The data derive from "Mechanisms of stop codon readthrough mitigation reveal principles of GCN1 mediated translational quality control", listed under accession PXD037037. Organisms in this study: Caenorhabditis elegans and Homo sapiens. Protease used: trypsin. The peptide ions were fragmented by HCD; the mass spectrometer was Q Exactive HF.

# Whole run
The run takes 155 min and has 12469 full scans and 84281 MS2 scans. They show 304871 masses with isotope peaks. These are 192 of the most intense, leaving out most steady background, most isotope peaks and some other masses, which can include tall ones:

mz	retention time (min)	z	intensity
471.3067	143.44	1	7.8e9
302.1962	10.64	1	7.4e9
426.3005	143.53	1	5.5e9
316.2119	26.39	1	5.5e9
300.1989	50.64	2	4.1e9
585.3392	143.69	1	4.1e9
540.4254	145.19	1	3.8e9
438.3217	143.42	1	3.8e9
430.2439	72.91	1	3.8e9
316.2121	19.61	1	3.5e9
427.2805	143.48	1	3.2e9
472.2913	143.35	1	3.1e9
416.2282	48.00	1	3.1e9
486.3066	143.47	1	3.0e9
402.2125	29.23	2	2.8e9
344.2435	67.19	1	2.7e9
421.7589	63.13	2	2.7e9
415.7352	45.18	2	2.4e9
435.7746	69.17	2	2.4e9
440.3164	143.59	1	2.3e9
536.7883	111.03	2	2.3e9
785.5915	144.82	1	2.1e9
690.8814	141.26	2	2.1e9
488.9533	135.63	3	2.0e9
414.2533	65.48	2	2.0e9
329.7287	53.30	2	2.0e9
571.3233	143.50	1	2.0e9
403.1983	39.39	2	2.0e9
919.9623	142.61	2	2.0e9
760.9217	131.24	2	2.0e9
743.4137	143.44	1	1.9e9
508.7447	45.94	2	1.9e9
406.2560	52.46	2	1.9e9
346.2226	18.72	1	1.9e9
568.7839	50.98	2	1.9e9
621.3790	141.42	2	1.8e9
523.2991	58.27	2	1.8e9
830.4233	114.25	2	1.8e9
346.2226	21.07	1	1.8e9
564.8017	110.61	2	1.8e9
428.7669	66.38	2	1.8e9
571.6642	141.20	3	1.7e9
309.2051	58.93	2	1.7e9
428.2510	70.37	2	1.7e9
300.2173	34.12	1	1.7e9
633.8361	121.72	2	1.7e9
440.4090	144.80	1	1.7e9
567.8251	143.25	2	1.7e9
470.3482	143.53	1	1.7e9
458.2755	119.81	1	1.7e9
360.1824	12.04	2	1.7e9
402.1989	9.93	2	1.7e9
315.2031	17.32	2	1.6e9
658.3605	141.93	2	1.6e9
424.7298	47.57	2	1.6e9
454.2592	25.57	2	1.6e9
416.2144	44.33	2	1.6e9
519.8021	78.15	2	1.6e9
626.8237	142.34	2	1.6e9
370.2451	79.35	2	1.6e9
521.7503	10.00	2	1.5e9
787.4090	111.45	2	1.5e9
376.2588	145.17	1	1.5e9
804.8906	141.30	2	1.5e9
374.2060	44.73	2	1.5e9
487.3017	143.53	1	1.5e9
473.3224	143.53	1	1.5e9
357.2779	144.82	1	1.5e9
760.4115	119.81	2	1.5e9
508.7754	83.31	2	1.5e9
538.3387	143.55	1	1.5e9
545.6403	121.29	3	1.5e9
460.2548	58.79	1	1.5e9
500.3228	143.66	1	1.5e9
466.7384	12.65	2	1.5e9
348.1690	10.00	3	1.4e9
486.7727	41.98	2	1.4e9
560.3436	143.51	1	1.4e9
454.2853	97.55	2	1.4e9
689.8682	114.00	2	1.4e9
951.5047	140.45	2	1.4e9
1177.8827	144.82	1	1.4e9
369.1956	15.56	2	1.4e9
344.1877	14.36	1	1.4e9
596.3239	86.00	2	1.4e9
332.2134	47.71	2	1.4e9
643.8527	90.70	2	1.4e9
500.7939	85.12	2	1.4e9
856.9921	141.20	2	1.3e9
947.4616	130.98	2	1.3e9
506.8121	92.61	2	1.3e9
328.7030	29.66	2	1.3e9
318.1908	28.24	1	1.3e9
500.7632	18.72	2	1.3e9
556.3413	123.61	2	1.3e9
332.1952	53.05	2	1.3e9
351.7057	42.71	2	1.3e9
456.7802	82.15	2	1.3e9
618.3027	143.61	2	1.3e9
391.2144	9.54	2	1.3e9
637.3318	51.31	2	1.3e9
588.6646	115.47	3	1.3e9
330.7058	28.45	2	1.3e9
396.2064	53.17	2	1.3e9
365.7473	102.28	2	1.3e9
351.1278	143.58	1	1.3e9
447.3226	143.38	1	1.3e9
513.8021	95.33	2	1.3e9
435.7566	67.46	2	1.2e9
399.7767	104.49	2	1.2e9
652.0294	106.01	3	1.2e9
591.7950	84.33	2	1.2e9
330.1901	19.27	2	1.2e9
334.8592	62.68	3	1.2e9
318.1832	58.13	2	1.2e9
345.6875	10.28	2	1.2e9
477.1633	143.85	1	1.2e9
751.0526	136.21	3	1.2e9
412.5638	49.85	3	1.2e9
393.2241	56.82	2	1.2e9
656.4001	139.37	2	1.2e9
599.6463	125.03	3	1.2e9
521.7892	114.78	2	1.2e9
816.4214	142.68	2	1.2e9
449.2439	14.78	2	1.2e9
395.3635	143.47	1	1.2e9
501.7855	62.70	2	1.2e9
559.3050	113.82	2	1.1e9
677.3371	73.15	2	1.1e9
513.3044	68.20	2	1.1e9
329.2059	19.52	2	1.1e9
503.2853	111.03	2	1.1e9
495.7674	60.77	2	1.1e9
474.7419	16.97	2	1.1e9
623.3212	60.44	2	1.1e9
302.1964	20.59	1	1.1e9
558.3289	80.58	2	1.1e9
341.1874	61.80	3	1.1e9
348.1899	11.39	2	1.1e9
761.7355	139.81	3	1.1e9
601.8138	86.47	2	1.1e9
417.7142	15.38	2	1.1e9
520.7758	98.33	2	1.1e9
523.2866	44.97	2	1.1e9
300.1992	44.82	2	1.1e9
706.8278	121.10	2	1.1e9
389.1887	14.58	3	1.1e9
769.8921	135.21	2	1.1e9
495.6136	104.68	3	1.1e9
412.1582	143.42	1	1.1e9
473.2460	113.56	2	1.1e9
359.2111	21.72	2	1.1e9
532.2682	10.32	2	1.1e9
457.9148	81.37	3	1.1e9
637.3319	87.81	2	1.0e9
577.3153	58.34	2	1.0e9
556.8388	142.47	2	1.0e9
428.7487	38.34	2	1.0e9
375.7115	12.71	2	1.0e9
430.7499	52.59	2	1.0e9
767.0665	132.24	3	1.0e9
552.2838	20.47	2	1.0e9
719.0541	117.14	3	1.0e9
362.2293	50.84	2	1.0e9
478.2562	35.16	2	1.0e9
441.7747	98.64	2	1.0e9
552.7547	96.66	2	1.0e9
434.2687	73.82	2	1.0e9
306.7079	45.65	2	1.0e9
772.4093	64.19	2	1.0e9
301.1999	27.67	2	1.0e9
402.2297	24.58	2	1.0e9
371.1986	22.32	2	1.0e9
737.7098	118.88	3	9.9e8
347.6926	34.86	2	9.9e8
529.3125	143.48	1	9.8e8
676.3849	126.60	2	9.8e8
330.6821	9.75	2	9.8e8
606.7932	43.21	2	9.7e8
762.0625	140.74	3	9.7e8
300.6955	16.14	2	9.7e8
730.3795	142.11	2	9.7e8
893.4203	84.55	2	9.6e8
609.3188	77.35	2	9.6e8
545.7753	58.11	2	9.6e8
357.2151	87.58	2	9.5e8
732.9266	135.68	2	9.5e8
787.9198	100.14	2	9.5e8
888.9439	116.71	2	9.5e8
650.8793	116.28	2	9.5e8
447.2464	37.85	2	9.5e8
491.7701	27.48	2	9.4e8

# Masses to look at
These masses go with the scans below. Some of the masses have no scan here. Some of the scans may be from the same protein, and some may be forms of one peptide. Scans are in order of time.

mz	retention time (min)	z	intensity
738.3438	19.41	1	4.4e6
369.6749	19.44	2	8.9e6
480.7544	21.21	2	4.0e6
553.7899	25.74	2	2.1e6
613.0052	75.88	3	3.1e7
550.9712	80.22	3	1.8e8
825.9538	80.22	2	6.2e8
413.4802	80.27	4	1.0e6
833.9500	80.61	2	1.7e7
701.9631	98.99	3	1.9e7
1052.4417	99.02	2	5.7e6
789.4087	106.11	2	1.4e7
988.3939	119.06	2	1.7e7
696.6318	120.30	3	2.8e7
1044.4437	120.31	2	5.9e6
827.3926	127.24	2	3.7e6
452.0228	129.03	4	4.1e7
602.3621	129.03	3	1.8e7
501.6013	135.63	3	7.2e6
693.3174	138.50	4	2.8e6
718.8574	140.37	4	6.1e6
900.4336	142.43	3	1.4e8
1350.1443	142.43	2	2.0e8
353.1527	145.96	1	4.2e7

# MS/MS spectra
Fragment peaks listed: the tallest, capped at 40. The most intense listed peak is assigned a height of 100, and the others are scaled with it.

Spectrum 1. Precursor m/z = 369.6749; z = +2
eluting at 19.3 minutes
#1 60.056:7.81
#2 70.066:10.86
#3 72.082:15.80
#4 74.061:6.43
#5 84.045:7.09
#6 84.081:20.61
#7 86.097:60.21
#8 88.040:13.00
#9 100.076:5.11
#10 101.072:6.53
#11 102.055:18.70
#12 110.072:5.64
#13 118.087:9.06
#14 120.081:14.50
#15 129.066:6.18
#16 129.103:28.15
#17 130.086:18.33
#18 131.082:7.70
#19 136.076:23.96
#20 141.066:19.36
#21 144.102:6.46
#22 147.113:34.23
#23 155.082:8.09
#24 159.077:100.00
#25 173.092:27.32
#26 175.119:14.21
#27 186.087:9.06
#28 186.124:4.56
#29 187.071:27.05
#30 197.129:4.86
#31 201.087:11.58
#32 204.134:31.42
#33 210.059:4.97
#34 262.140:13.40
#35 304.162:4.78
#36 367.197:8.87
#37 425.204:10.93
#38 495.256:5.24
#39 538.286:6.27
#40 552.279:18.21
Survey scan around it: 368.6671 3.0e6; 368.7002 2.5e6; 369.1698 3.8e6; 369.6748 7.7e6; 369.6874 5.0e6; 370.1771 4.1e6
Proposed peptide: DAGGFSGK - 95%
Protein: Protocadherin beta-8 (PCDHB8, Q9UN66, Homo sapiens)
Peak identities: 84.081: immonium K-17 | 88.040: a1 | 120.081: immonium F | 129.103: y1-18 | 130.086: y1-17 | 147.113: y1 | 159.077: a2 | 186.087: internal AGG | 186.124: y2-18 | 187.071: b2 | 204.134: y2 | 495.256: y5 | 552.279: y6

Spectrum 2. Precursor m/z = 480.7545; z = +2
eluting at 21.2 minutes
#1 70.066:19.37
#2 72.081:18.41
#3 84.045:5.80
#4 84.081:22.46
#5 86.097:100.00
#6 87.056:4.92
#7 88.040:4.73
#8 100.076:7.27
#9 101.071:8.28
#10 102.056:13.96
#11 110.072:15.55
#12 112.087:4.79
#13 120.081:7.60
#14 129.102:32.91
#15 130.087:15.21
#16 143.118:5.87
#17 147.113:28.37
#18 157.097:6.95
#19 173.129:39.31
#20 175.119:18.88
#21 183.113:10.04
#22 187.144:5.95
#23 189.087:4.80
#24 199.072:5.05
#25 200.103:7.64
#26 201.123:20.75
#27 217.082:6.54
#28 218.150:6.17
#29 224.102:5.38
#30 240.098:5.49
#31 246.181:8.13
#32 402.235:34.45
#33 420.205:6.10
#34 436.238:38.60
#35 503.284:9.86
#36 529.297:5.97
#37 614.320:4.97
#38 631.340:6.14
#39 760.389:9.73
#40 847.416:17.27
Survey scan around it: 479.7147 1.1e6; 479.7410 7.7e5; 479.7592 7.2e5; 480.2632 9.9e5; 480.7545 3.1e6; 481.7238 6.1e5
Proposed peptide: LSEQTPSAK - 99%
Protein: Protein cab-1 (cab-1, Q93249)
Peak identities: 70.066: immonium P | 84.045: immonium E-18 | 84.081: immonium K-17 | 86.097: immonium L/I | 101.071: immonium Q | 102.056: immonium E | 129.102: y1-18 | 130.087: y1-17 | 147.113: y1 | 173.129: a2 | 183.113: b2-18 | 189.087: internal SE-28 | 199.072: internal SE-18 | 201.123: b2 | 217.082: internal SE | 218.150: y2 | 402.235: y4 | 503.284: y5 | 614.320: y6-17 | 631.340: y6 | 760.389: y7 | 847.416: y8

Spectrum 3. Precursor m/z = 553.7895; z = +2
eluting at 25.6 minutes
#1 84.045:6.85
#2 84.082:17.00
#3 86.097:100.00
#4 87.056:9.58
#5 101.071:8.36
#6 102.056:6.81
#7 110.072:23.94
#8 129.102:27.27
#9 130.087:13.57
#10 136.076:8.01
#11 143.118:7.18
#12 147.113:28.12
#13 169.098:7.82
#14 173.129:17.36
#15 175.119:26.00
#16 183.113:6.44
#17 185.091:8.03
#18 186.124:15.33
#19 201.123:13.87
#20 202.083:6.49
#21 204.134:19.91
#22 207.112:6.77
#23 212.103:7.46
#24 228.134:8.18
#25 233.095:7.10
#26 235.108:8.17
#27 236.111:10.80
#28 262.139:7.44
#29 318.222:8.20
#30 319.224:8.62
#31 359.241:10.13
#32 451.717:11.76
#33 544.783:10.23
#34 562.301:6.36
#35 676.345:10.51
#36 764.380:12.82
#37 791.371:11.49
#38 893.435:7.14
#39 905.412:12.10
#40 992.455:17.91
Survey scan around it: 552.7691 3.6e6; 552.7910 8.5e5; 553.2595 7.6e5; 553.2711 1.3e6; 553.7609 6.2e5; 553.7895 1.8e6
Proposed peptide: QTISSQTVDK - 90%
Protein: Protein cab-1 (cab-1, Q93249)
Peak identities: 84.045: immonium Q-17 | 84.082: immonium K-17 | 86.097: immonium L/I | 101.071: a1 | 129.102: y1-18 | 130.087: y1-17 | 147.113: y1 | 212.103: b2-18 | 262.139: y2 | 544.783: prec-18^2 | 764.380: y7

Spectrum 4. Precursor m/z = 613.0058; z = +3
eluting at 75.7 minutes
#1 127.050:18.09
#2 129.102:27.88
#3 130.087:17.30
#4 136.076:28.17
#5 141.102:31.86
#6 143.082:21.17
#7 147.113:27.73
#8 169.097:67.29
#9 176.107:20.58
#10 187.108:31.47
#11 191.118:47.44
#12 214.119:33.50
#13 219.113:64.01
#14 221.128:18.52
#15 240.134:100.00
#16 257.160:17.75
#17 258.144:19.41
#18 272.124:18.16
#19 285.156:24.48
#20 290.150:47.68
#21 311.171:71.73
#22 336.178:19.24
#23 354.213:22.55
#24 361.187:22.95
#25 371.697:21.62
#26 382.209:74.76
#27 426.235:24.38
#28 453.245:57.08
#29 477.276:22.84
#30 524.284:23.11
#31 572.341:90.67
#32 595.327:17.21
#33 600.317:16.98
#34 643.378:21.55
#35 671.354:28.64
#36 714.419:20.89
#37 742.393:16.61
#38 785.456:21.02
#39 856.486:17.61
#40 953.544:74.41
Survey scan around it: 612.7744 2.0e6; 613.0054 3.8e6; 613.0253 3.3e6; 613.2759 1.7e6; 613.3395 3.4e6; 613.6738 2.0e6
Proposed peptide: FAAAAPAAAAAPAAAAPAAK[+58.0055]K - 70%; or something else - 30%
Protein: Large ribosomal subunit protein uL10 (rplp-0, Q93572), if the peptide is right
Peak identities: 129.102: y1-18 | 130.087: y1-17 | 141.102: internal AP-28 | 143.082: internal AA | 147.113: y1 | 169.097: internal AP | 191.118: a2 | 214.119: internal AAA | 219.113: b2 | 240.134: internal AAP | 258.144: internal AK[+58.0055] | 285.156: internal AAAA | 290.150: b3 | 311.171: internal AAAP | 361.187: b4 | 382.209: internal PAAAA | 426.235: internal PAAK[+58.0055] | 453.245: internal PAAAAA | 477.276: y10^2 | 572.341: y5 | 600.317: b7 | 643.378: y6 | 671.354: b8 | 714.419: y7 | 742.393: b9 | 785.456: y8 | 856.486: y9 | 953.544: y10

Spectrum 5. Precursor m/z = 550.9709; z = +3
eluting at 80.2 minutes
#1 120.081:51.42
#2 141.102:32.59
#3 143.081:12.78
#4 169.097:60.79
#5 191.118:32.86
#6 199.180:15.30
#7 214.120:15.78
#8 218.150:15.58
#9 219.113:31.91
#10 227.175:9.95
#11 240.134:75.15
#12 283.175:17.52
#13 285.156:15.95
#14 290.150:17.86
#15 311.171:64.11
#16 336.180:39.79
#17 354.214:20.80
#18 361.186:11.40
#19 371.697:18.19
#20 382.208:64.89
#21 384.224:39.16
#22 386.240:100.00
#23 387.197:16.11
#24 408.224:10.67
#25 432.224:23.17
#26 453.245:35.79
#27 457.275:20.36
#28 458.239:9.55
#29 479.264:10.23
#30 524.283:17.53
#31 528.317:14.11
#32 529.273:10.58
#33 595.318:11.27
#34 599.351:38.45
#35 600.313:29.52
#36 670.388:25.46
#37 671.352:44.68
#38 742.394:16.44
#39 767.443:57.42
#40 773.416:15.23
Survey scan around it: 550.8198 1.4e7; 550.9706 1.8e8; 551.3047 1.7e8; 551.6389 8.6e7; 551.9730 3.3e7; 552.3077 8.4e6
Proposed peptide: FAAAAPAAAAAPAAAAPAAK - 99%
Protein: Large ribosomal subunit protein uL10 (rplp-0, Q93572)
Peak identities: 120.081: immonium F | 141.102: internal AP-28 | 143.081: internal AA | 169.097: internal AP | 191.118: a2 | 214.120: internal AAA | 218.150: y2 | 219.113: b2 | 240.134: internal AAP | 285.156: internal AAAA | 290.150: b3 | 311.171: internal AAAP | 361.186: b4 | 382.208: internal PAAAA | 384.224: y9^2 | 386.240: y4 | 432.224: b5 | 453.245: internal PAAAAA | 457.275: y5 | 479.264: internal PAAAAP | 528.317: y6 | 529.273: b6 | 599.351: y7 | 600.313: b7 | 670.388: y8 | 671.352: b8 | 742.394: b9 | 767.443: y9

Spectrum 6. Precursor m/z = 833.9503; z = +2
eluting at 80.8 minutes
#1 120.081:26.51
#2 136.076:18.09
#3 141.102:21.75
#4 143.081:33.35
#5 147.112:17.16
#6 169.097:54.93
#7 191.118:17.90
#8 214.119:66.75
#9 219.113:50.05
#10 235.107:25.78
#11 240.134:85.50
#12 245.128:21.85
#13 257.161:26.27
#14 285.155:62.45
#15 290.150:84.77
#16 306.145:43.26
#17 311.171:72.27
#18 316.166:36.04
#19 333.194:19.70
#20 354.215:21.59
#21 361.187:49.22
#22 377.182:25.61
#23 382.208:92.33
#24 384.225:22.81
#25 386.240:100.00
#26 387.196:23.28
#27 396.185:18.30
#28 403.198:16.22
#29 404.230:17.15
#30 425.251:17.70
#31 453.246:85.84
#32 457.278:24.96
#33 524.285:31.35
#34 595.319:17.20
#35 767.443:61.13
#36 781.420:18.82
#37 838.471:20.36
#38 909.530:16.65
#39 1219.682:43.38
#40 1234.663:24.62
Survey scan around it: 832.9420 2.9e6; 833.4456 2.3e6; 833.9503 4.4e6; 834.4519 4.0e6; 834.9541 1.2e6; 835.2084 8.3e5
Proposed peptide: unknown

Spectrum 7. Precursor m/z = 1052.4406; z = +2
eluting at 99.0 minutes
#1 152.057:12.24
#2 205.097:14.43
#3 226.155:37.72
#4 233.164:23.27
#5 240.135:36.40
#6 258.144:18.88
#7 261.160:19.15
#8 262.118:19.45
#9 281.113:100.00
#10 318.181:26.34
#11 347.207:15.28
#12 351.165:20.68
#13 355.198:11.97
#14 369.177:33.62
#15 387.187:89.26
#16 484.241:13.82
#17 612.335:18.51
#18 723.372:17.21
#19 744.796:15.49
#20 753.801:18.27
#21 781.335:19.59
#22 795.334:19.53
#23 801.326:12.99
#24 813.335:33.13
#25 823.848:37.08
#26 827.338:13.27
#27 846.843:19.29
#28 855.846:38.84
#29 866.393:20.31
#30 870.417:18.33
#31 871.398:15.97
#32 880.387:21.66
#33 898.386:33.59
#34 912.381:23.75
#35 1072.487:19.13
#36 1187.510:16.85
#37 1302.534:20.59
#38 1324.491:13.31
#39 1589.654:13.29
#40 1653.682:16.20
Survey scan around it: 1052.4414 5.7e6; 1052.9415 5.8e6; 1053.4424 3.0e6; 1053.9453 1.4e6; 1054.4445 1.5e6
Proposed peptide: KEEPKEESDDDM[+15.9949]GFGLFD - 98%
Protein: Large ribosomal subunit protein uL10 (rplp-0, Q93572) (or a close relative)
Peak identities: 205.097: internal GF | 226.155: internal PK | 233.164: internal LF-28 | 240.135: b2-18 | 258.144: b2 | 261.160: internal LF | 262.118: internal GFG | 281.113: y2 | 318.181: internal FGL | 355.198: internal EPK | 369.177: b3-18 | 387.187: b3 | 484.241: b4 | 612.335: b5 | 723.372: b6-18 | 744.796: b13-18^2 | 753.801: b13^2 | 827.338: b14^2 | 846.843: b15-18^2 | 855.846: b15^2 | 870.417: b7 | 912.381: b16^2 | 1072.487: b9 | 1187.510: b10 | 1302.534: b11 | 1589.654: b14-64 | 1653.682: b14

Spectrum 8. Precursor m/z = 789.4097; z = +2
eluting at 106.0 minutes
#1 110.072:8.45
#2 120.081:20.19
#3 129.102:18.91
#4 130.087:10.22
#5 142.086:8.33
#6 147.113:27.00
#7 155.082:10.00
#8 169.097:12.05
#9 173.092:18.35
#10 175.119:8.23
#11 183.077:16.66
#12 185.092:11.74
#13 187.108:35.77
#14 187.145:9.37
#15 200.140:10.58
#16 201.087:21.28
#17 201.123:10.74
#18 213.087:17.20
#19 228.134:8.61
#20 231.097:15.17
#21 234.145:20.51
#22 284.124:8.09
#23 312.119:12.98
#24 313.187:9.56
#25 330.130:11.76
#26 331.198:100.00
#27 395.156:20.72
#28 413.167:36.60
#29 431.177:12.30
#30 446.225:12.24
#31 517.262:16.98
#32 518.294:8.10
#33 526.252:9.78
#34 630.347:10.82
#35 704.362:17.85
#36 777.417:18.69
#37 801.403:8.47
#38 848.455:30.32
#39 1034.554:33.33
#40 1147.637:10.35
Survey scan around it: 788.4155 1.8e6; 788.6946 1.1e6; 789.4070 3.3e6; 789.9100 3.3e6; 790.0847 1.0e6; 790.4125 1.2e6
Proposed peptide: EAETIK[+58.0055]AFIADPSK - 75%; or something else - 25%
Protein: Large ribosomal subunit protein uL10 (rplp-0, Q93572), if the peptide is right
Peak identities: 120.081: immonium F | 129.102: y1-18 | 130.087: y1-17 | 147.113: y1 | 173.092: a2 | 183.077: b2-18 | 185.092: internal PS | 201.087: b2 | 213.087: internal DP | 231.097: internal ET | 234.145: y2 | 284.124: internal ADP | 312.119: b3-18 | 313.187: y3-18 | 330.130: b3 | 331.198: y3 | 413.167: b4-18 | 431.177: b4 | 446.225: y4 | 517.262: y5 | 518.294: internal IK[+58.0055]AF | 526.252: b5-18 | 630.347: y6 | 777.417: y7 | 801.403: b7 | 848.455: y8 | 1034.554: y9 | 1147.637: y10

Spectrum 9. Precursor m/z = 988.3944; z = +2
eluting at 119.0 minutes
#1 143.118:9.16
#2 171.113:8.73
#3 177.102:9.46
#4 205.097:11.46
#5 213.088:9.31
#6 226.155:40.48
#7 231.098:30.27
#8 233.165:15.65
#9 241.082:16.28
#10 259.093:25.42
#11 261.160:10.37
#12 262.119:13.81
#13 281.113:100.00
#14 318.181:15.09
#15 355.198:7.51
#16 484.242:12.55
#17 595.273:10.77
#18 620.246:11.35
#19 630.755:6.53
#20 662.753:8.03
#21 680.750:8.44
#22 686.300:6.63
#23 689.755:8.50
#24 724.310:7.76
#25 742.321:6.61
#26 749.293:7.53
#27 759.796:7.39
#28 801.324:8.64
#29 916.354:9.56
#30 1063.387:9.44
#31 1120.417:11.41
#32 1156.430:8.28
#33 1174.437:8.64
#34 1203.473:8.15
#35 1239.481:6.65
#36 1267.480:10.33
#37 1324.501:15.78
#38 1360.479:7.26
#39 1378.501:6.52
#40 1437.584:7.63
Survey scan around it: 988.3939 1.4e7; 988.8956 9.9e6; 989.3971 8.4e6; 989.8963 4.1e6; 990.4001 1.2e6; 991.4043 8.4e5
Compared with scan 7, the neutral mass is about 128.09 Da lighter. Shared peaks include scan 7's y2. Shifted by that mass, divided by the ion's charge: scan 7's b3 to 259.093 (b2 here), b5 to 484.242 (b4 here), b7 to 742.321 (b6 here), b11 to 1174.437 (b10 here), b13^2 to 689.755 (b12^2 here).
Proposed peptide: EEPKEESDDDM[+15.9949]GFGLFD - 90%
Protein: Large ribosomal subunit protein uL10 (rplp-0, Q93572) (or a close relative)
Peak identities: 143.118: internal GL-28 | 171.113: internal GL | 177.102: internal GF-28 | 205.097: internal GF | 226.155: internal PK | 231.098: a2 | 233.165: internal LF-28 | 241.082: b2-18 | 259.093: b2 | 261.160: internal LF | 262.119: internal GFG | 281.113: y2 | 318.181: internal FGL | 355.198: internal EPK | 484.242: b4 | 595.273: b5-18 | 680.750: b12-18^2 | 686.300: internal PKEESD | 689.755: b12^2 | 724.310: b6-18 | 742.321: b6 | 1156.430: b10-18 | 1174.437: b10 | 1360.479: b12-18 | 1378.501: b12

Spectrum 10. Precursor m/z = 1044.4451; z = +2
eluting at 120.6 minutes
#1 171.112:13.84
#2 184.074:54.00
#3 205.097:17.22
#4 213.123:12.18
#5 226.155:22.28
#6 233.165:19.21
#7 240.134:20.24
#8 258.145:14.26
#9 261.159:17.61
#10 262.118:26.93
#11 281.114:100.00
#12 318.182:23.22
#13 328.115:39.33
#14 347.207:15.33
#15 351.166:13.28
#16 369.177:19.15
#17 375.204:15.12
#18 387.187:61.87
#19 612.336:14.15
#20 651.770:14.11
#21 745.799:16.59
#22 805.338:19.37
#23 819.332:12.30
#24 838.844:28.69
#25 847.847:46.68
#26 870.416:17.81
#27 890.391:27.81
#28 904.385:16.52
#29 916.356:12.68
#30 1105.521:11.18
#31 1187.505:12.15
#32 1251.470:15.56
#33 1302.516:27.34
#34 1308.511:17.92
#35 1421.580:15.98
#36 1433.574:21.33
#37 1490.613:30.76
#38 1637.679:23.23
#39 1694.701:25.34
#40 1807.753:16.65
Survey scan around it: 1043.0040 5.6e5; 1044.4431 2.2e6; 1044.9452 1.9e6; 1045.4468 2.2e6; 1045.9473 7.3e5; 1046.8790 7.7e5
Compared with scan 7, this peptide measures about 15.99 Da lighter. Shared peaks include that scan's b2, b3, b5, b7, b10, b11 and y2. Moved by the same mass, divided by the ion's charge: scan 7's b13^2 to 745.799, b14 to 1637.679, b14^2 to 819.332, b15^2 to 847.847, b16^2 to 904.385.
Proposed peptide: KEEPKEESDDDMGFGLFD - 99%
Protein: Large ribosomal subunit protein uL10 (rplp-0, Q93572) (or a close relative)
Peak identities: 171.112: internal GL | 205.097: internal GF | 226.155: internal PK | 233.165: internal LF-28 | 240.134: b2-18 | 258.145: b2 | 261.159: internal LF | 262.118: internal GFG | 281.114: y2 | 318.182: internal FGL | 369.177: b3-18 | 375.204: internal GFGL | 387.187: b3 | 612.336: b5 | 651.770: b11^2 | 745.799: b13^2 | 819.332: b14^2 | 838.844: b15-18^2 | 847.847: b15^2 | 870.416: b7 | 904.385: b16^2 | 1187.505: b10 | 1302.516: b11 | 1433.574: b12 | 1490.613: b13 | 1637.679: b14 | 1694.701: b15 | 1807.753: b16

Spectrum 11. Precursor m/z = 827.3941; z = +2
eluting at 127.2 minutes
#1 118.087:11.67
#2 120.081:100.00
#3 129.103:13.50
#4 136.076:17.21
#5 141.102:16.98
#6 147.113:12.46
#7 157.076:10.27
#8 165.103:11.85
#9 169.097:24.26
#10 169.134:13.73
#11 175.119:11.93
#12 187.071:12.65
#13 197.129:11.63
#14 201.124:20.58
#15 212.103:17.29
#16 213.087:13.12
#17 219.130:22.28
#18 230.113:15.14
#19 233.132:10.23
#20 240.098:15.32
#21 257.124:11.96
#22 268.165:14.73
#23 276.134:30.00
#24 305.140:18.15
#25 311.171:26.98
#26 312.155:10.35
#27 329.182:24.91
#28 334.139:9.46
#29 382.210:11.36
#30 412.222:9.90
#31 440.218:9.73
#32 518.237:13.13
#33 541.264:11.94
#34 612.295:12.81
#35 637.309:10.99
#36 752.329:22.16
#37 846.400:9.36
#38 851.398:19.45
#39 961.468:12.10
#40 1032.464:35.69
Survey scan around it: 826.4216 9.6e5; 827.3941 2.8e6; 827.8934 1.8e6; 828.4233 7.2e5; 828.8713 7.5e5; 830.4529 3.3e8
Proposed peptide: APVNTESFGEFQQTV - 99%
Protein: Thioredoxin reductase-like selenoprotein T homolog selt-1.1 (selt-1.1, Q9U3N5)
Peak identities: 118.087: y1 | 120.081: immonium F | 141.102: a2 | 169.097: b2 | 169.134: internal PV-28 | 187.071: internal GE | 197.129: internal PV | 201.124: y2-18 | 212.103: internal QT-18 | 219.130: y2 | 230.113: internal QT | 257.124: internal QQ | 268.165: b3 | 276.134: internal FQ | 311.171: internal PVN | 329.182: y3-18 | 334.139: internal FGE | 382.210: b4 | 412.222: internal PVNT | 541.264: internal PVNTE | 612.295: b6 | 846.400: b8 | 1032.464: b10

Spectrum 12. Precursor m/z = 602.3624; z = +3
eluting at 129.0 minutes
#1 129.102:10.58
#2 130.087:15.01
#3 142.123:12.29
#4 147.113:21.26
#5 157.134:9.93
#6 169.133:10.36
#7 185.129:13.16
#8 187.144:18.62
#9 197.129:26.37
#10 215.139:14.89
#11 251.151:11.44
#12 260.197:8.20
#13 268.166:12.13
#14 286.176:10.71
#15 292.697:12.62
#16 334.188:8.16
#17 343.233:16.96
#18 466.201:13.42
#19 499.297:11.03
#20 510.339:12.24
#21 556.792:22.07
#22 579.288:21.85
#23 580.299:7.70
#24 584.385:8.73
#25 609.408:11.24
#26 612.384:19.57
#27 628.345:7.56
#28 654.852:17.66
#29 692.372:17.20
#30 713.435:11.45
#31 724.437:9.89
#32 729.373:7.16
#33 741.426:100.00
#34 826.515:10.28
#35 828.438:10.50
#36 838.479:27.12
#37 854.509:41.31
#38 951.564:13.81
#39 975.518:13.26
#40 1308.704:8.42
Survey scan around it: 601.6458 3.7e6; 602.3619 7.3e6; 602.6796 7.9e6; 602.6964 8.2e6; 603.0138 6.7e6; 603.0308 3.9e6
Proposed peptide: IARGTIEILNDVHLIK - 99%
Protein: Large ribosomal subunit protein uL10 (rplp-0, Q93572)
Peak identities: 129.102: y1-18 | 130.087: y1-17 | 147.113: y1 | 157.134: a2 | 185.129: b2 | 187.144: y3^2 | 197.129: internal TI-18 | 215.139: internal TI | 251.151: internal HL | 260.197: y2 | 466.201: internal NDVH | 499.297: b5 | 510.339: y4 | 584.385: a6 | 609.408: y5 | 612.384: b6 | 713.435: a7 | 724.437: y6 | 741.426: b7 | 826.515: a8 | 838.479: y7 | 854.509: b8 | 951.564: y8

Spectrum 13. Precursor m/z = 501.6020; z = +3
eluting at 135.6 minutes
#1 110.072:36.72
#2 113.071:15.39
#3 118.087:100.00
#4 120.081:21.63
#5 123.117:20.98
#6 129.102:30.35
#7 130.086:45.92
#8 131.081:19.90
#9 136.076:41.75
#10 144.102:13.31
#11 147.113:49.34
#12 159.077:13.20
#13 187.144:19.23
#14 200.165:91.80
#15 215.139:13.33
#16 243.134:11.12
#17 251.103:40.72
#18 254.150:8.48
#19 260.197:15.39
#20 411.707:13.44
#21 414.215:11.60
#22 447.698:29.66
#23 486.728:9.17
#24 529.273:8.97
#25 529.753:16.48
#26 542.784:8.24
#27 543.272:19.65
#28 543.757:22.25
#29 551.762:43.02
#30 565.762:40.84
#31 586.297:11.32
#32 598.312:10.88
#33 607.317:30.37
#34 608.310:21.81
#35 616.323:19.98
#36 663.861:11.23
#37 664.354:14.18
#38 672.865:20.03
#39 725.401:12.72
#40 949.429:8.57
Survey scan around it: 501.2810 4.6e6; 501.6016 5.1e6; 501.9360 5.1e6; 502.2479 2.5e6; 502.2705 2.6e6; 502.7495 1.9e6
Proposed peptide: GTIEILNDVHLIK with a calcium ion in place of two protons (+37.947 Da) (unlocalised) - 40%; or something else - 60%
Protein: Large ribosomal subunit protein uL10 (rplp-0, Q93572), if the peptide is right
Peak identities: 110.072: immonium H | 129.102: y1-18 | 130.086: y1-17 | 131.081: a2 | 147.113: y1 | 159.077: b2 | 187.144: y3^2 | 254.150: b3-18 | 260.197: y2 | 565.762: b10^2 | 607.317: y10-18^2 | 616.323: y10^2 | 663.861: y11-18^2 | 664.354: y11-17^2 | 672.865: y11^2

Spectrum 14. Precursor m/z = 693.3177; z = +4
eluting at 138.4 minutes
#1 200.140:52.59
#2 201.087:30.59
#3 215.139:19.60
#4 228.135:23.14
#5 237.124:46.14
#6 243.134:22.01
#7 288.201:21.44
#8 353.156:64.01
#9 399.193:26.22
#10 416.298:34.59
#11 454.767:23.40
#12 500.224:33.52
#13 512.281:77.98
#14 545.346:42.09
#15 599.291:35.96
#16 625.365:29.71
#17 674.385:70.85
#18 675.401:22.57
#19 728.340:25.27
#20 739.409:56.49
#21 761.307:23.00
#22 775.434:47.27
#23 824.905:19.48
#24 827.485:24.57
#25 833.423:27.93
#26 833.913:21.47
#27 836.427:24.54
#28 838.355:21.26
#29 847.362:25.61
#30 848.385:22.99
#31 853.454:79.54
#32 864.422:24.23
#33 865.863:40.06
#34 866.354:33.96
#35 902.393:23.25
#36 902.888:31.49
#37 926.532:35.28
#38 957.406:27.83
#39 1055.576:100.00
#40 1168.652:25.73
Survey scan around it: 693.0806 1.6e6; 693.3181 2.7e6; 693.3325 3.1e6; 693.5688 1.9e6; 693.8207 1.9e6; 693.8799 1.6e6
Proposed peptide: QVYDDGTLYTPEVLDM[+15.9949]TTEELRK with a calcium ion in place of two protons (+37.947 Da); the site is not settled - 35%; or something else - 65%
Protein: Large ribosomal subunit protein uL10 (rplp-0, Q93572), if the peptide is right
Peak identities: 200.140: a2 | 228.135: b2 | 416.298: y3 | 545.346: y4 | 674.385: y5 | 761.307: b7-18 | 775.434: y6 | 848.385: y21^3

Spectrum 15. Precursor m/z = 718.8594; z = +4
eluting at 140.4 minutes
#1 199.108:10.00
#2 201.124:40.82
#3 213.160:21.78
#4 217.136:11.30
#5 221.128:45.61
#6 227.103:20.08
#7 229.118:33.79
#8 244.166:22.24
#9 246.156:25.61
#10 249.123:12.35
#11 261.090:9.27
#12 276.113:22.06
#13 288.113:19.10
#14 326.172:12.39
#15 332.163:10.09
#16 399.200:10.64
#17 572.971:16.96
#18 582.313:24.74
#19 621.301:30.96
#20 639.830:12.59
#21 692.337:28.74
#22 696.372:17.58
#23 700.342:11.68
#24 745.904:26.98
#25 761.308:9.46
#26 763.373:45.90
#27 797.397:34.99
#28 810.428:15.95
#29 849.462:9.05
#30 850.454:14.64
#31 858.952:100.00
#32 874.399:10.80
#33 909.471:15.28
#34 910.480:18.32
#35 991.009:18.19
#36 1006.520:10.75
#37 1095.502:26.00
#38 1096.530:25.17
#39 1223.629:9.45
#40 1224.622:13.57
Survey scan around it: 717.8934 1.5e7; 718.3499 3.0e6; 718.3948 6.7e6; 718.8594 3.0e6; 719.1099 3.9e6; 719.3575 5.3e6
Proposed peptide: QVYDDGTLYTPEVLDMTTEELRKR - 90%
Protein: Large ribosomal subunit protein uL10 (rplp-0, Q93572)
Peak identities: 326.172: internal PEV | 572.971: y14^3 | 582.313: y9^2 | 639.830: y10^2 | 696.372: y11^2 | 745.904: y12^2 | 761.308: b7-18 | 810.428: y13^2 | 858.952: y14^2 | 874.399: b8-18 | 909.471: y15^2 | 991.009: y16^2

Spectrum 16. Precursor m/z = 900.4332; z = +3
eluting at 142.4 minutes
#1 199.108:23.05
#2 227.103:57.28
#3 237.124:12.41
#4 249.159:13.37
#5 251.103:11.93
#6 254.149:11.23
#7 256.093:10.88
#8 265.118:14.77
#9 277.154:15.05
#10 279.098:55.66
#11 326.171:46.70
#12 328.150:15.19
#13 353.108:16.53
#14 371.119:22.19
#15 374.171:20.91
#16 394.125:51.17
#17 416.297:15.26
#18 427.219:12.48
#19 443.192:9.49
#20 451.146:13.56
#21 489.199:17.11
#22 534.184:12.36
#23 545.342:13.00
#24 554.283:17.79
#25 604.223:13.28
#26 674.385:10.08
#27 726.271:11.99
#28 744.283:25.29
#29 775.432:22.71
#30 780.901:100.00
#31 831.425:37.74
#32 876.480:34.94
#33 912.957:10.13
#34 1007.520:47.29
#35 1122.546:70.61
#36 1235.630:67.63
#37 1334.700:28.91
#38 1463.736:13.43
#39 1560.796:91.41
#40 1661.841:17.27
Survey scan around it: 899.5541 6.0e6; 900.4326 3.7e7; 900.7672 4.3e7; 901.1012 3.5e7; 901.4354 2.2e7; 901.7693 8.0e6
Proposed peptide: [-17.0265]-QVYDDGTLYTPEVLDMTTEELRK - 99%
Protein: Large ribosomal subunit protein uL10 (rplp-0, Q93572)
Peak identities: 199.108: internal TP | 227.103: internal PE | 237.124: internal YT-28 | 249.159: internal LY-28 | 251.103: internal YD-28 | 265.118: internal YT | 277.154: internal LY | 279.098: internal YD | 326.171: internal PEV | 328.150: internal TPE | 374.171: b3 | 394.125: internal YDD | 416.297: y3 | 427.219: internal TPEV | 451.146: internal YDDG | 489.199: b4 | 545.342: y4 | 554.283: internal PEVLD | 604.223: b5 | 674.385: y5 | 744.283: b7-18 | 775.432: y6 | 780.901: y13^2 | 831.425: y14^2 | 876.480: y7 | 912.957: y15^2 | 1007.520: y8 | 1122.546: y9 | 1235.630: y10 | 1334.700: y11 | 1463.736: y12 | 1560.796: y13 | 1661.841: y14

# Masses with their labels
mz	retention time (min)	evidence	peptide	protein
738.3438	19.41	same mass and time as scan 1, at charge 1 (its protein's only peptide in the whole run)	DAGGFSGK	PCDHB8 (rests on one peptide)
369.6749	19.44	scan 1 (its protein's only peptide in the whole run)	DAGGFSGK	PCDHB8 (rests on one peptide)
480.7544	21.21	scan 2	LSEQTPSAK	cab-1
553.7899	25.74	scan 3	QTISSQTVDK	cab-1
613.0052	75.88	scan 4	FAAAAPAAAAAPAAAAPAAK[+58.0055]K (uncertain)	rplp-0, if the peptide is right
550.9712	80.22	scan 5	FAAAAPAAAAAPAAAAPAAK	rplp-0
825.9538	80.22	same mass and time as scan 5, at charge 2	FAAAAPAAAAAPAAAAPAAK	rplp-0
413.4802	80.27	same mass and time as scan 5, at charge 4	FAAAAPAAAAAPAAAAPAAK	rplp-0
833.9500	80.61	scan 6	unassigned	-
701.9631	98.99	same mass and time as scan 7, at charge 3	KEEPKEESDDDM[+15.9949]GFGLFD	rplp-0 (or a close relative)
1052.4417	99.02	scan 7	KEEPKEESDDDM[+15.9949]GFGLFD	rplp-0 (or a close relative)
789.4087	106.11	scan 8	EAETIK[+58.0055]AFIADPSK (uncertain)	rplp-0, if the peptide is right
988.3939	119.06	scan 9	EEPKEESDDDM[+15.9949]GFGLFD	rplp-0 (or a close relative)
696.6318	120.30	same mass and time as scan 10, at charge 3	KEEPKEESDDDMGFGLFD	rplp-0 (or a close relative)
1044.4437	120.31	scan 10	KEEPKEESDDDMGFGLFD	rplp-0 (or a close relative)
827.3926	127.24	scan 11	APVNTESFGEFQQTV	selt-1.1
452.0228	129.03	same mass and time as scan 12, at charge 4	IARGTIEILNDVHLIK	rplp-0
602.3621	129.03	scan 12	IARGTIEILNDVHLIK	rplp-0
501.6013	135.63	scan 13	GTIEILNDVHLIK with a calcium ion in place of two protons (+37.947 Da); the site is not settled (only a guess)	rplp-0, if the peptide is right
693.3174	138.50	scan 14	QVYDDGTLYTPEVLDM[+15.9949]TTEELRK with a calcium ion in place of two protons (+37.947 Da); the site is not settled (only a guess)	rplp-0, if the peptide is right
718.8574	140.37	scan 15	QVYDDGTLYTPEVLDMTTEELRKR	rplp-0
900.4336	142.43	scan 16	[-17.0265]-QVYDDGTLYTPEVLDMTTEELRK	rplp-0
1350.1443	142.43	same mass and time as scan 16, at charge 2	[-17.0265]-QVYDDGTLYTPEVLDMTTEELRK	rplp-0
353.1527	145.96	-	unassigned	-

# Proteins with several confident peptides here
- Scans 2 and 3: 2 peptides of Protein cab-1 (cab-1, Q93249). These scans cover residues 221-229 and 270-279 of its 425 residues.
- Scans 5, 7, 9, 10, 12, 15 and 16: 6 peptides of Large ribosomal subunit protein uL10 (rplp-0, Q93572). These scans cover residues 147-162, 191-214 and 275-312 of its 312 residues. 2 of the peptides could also come from a close relative. Scans 4, 8, 13 and 14 may belong here too.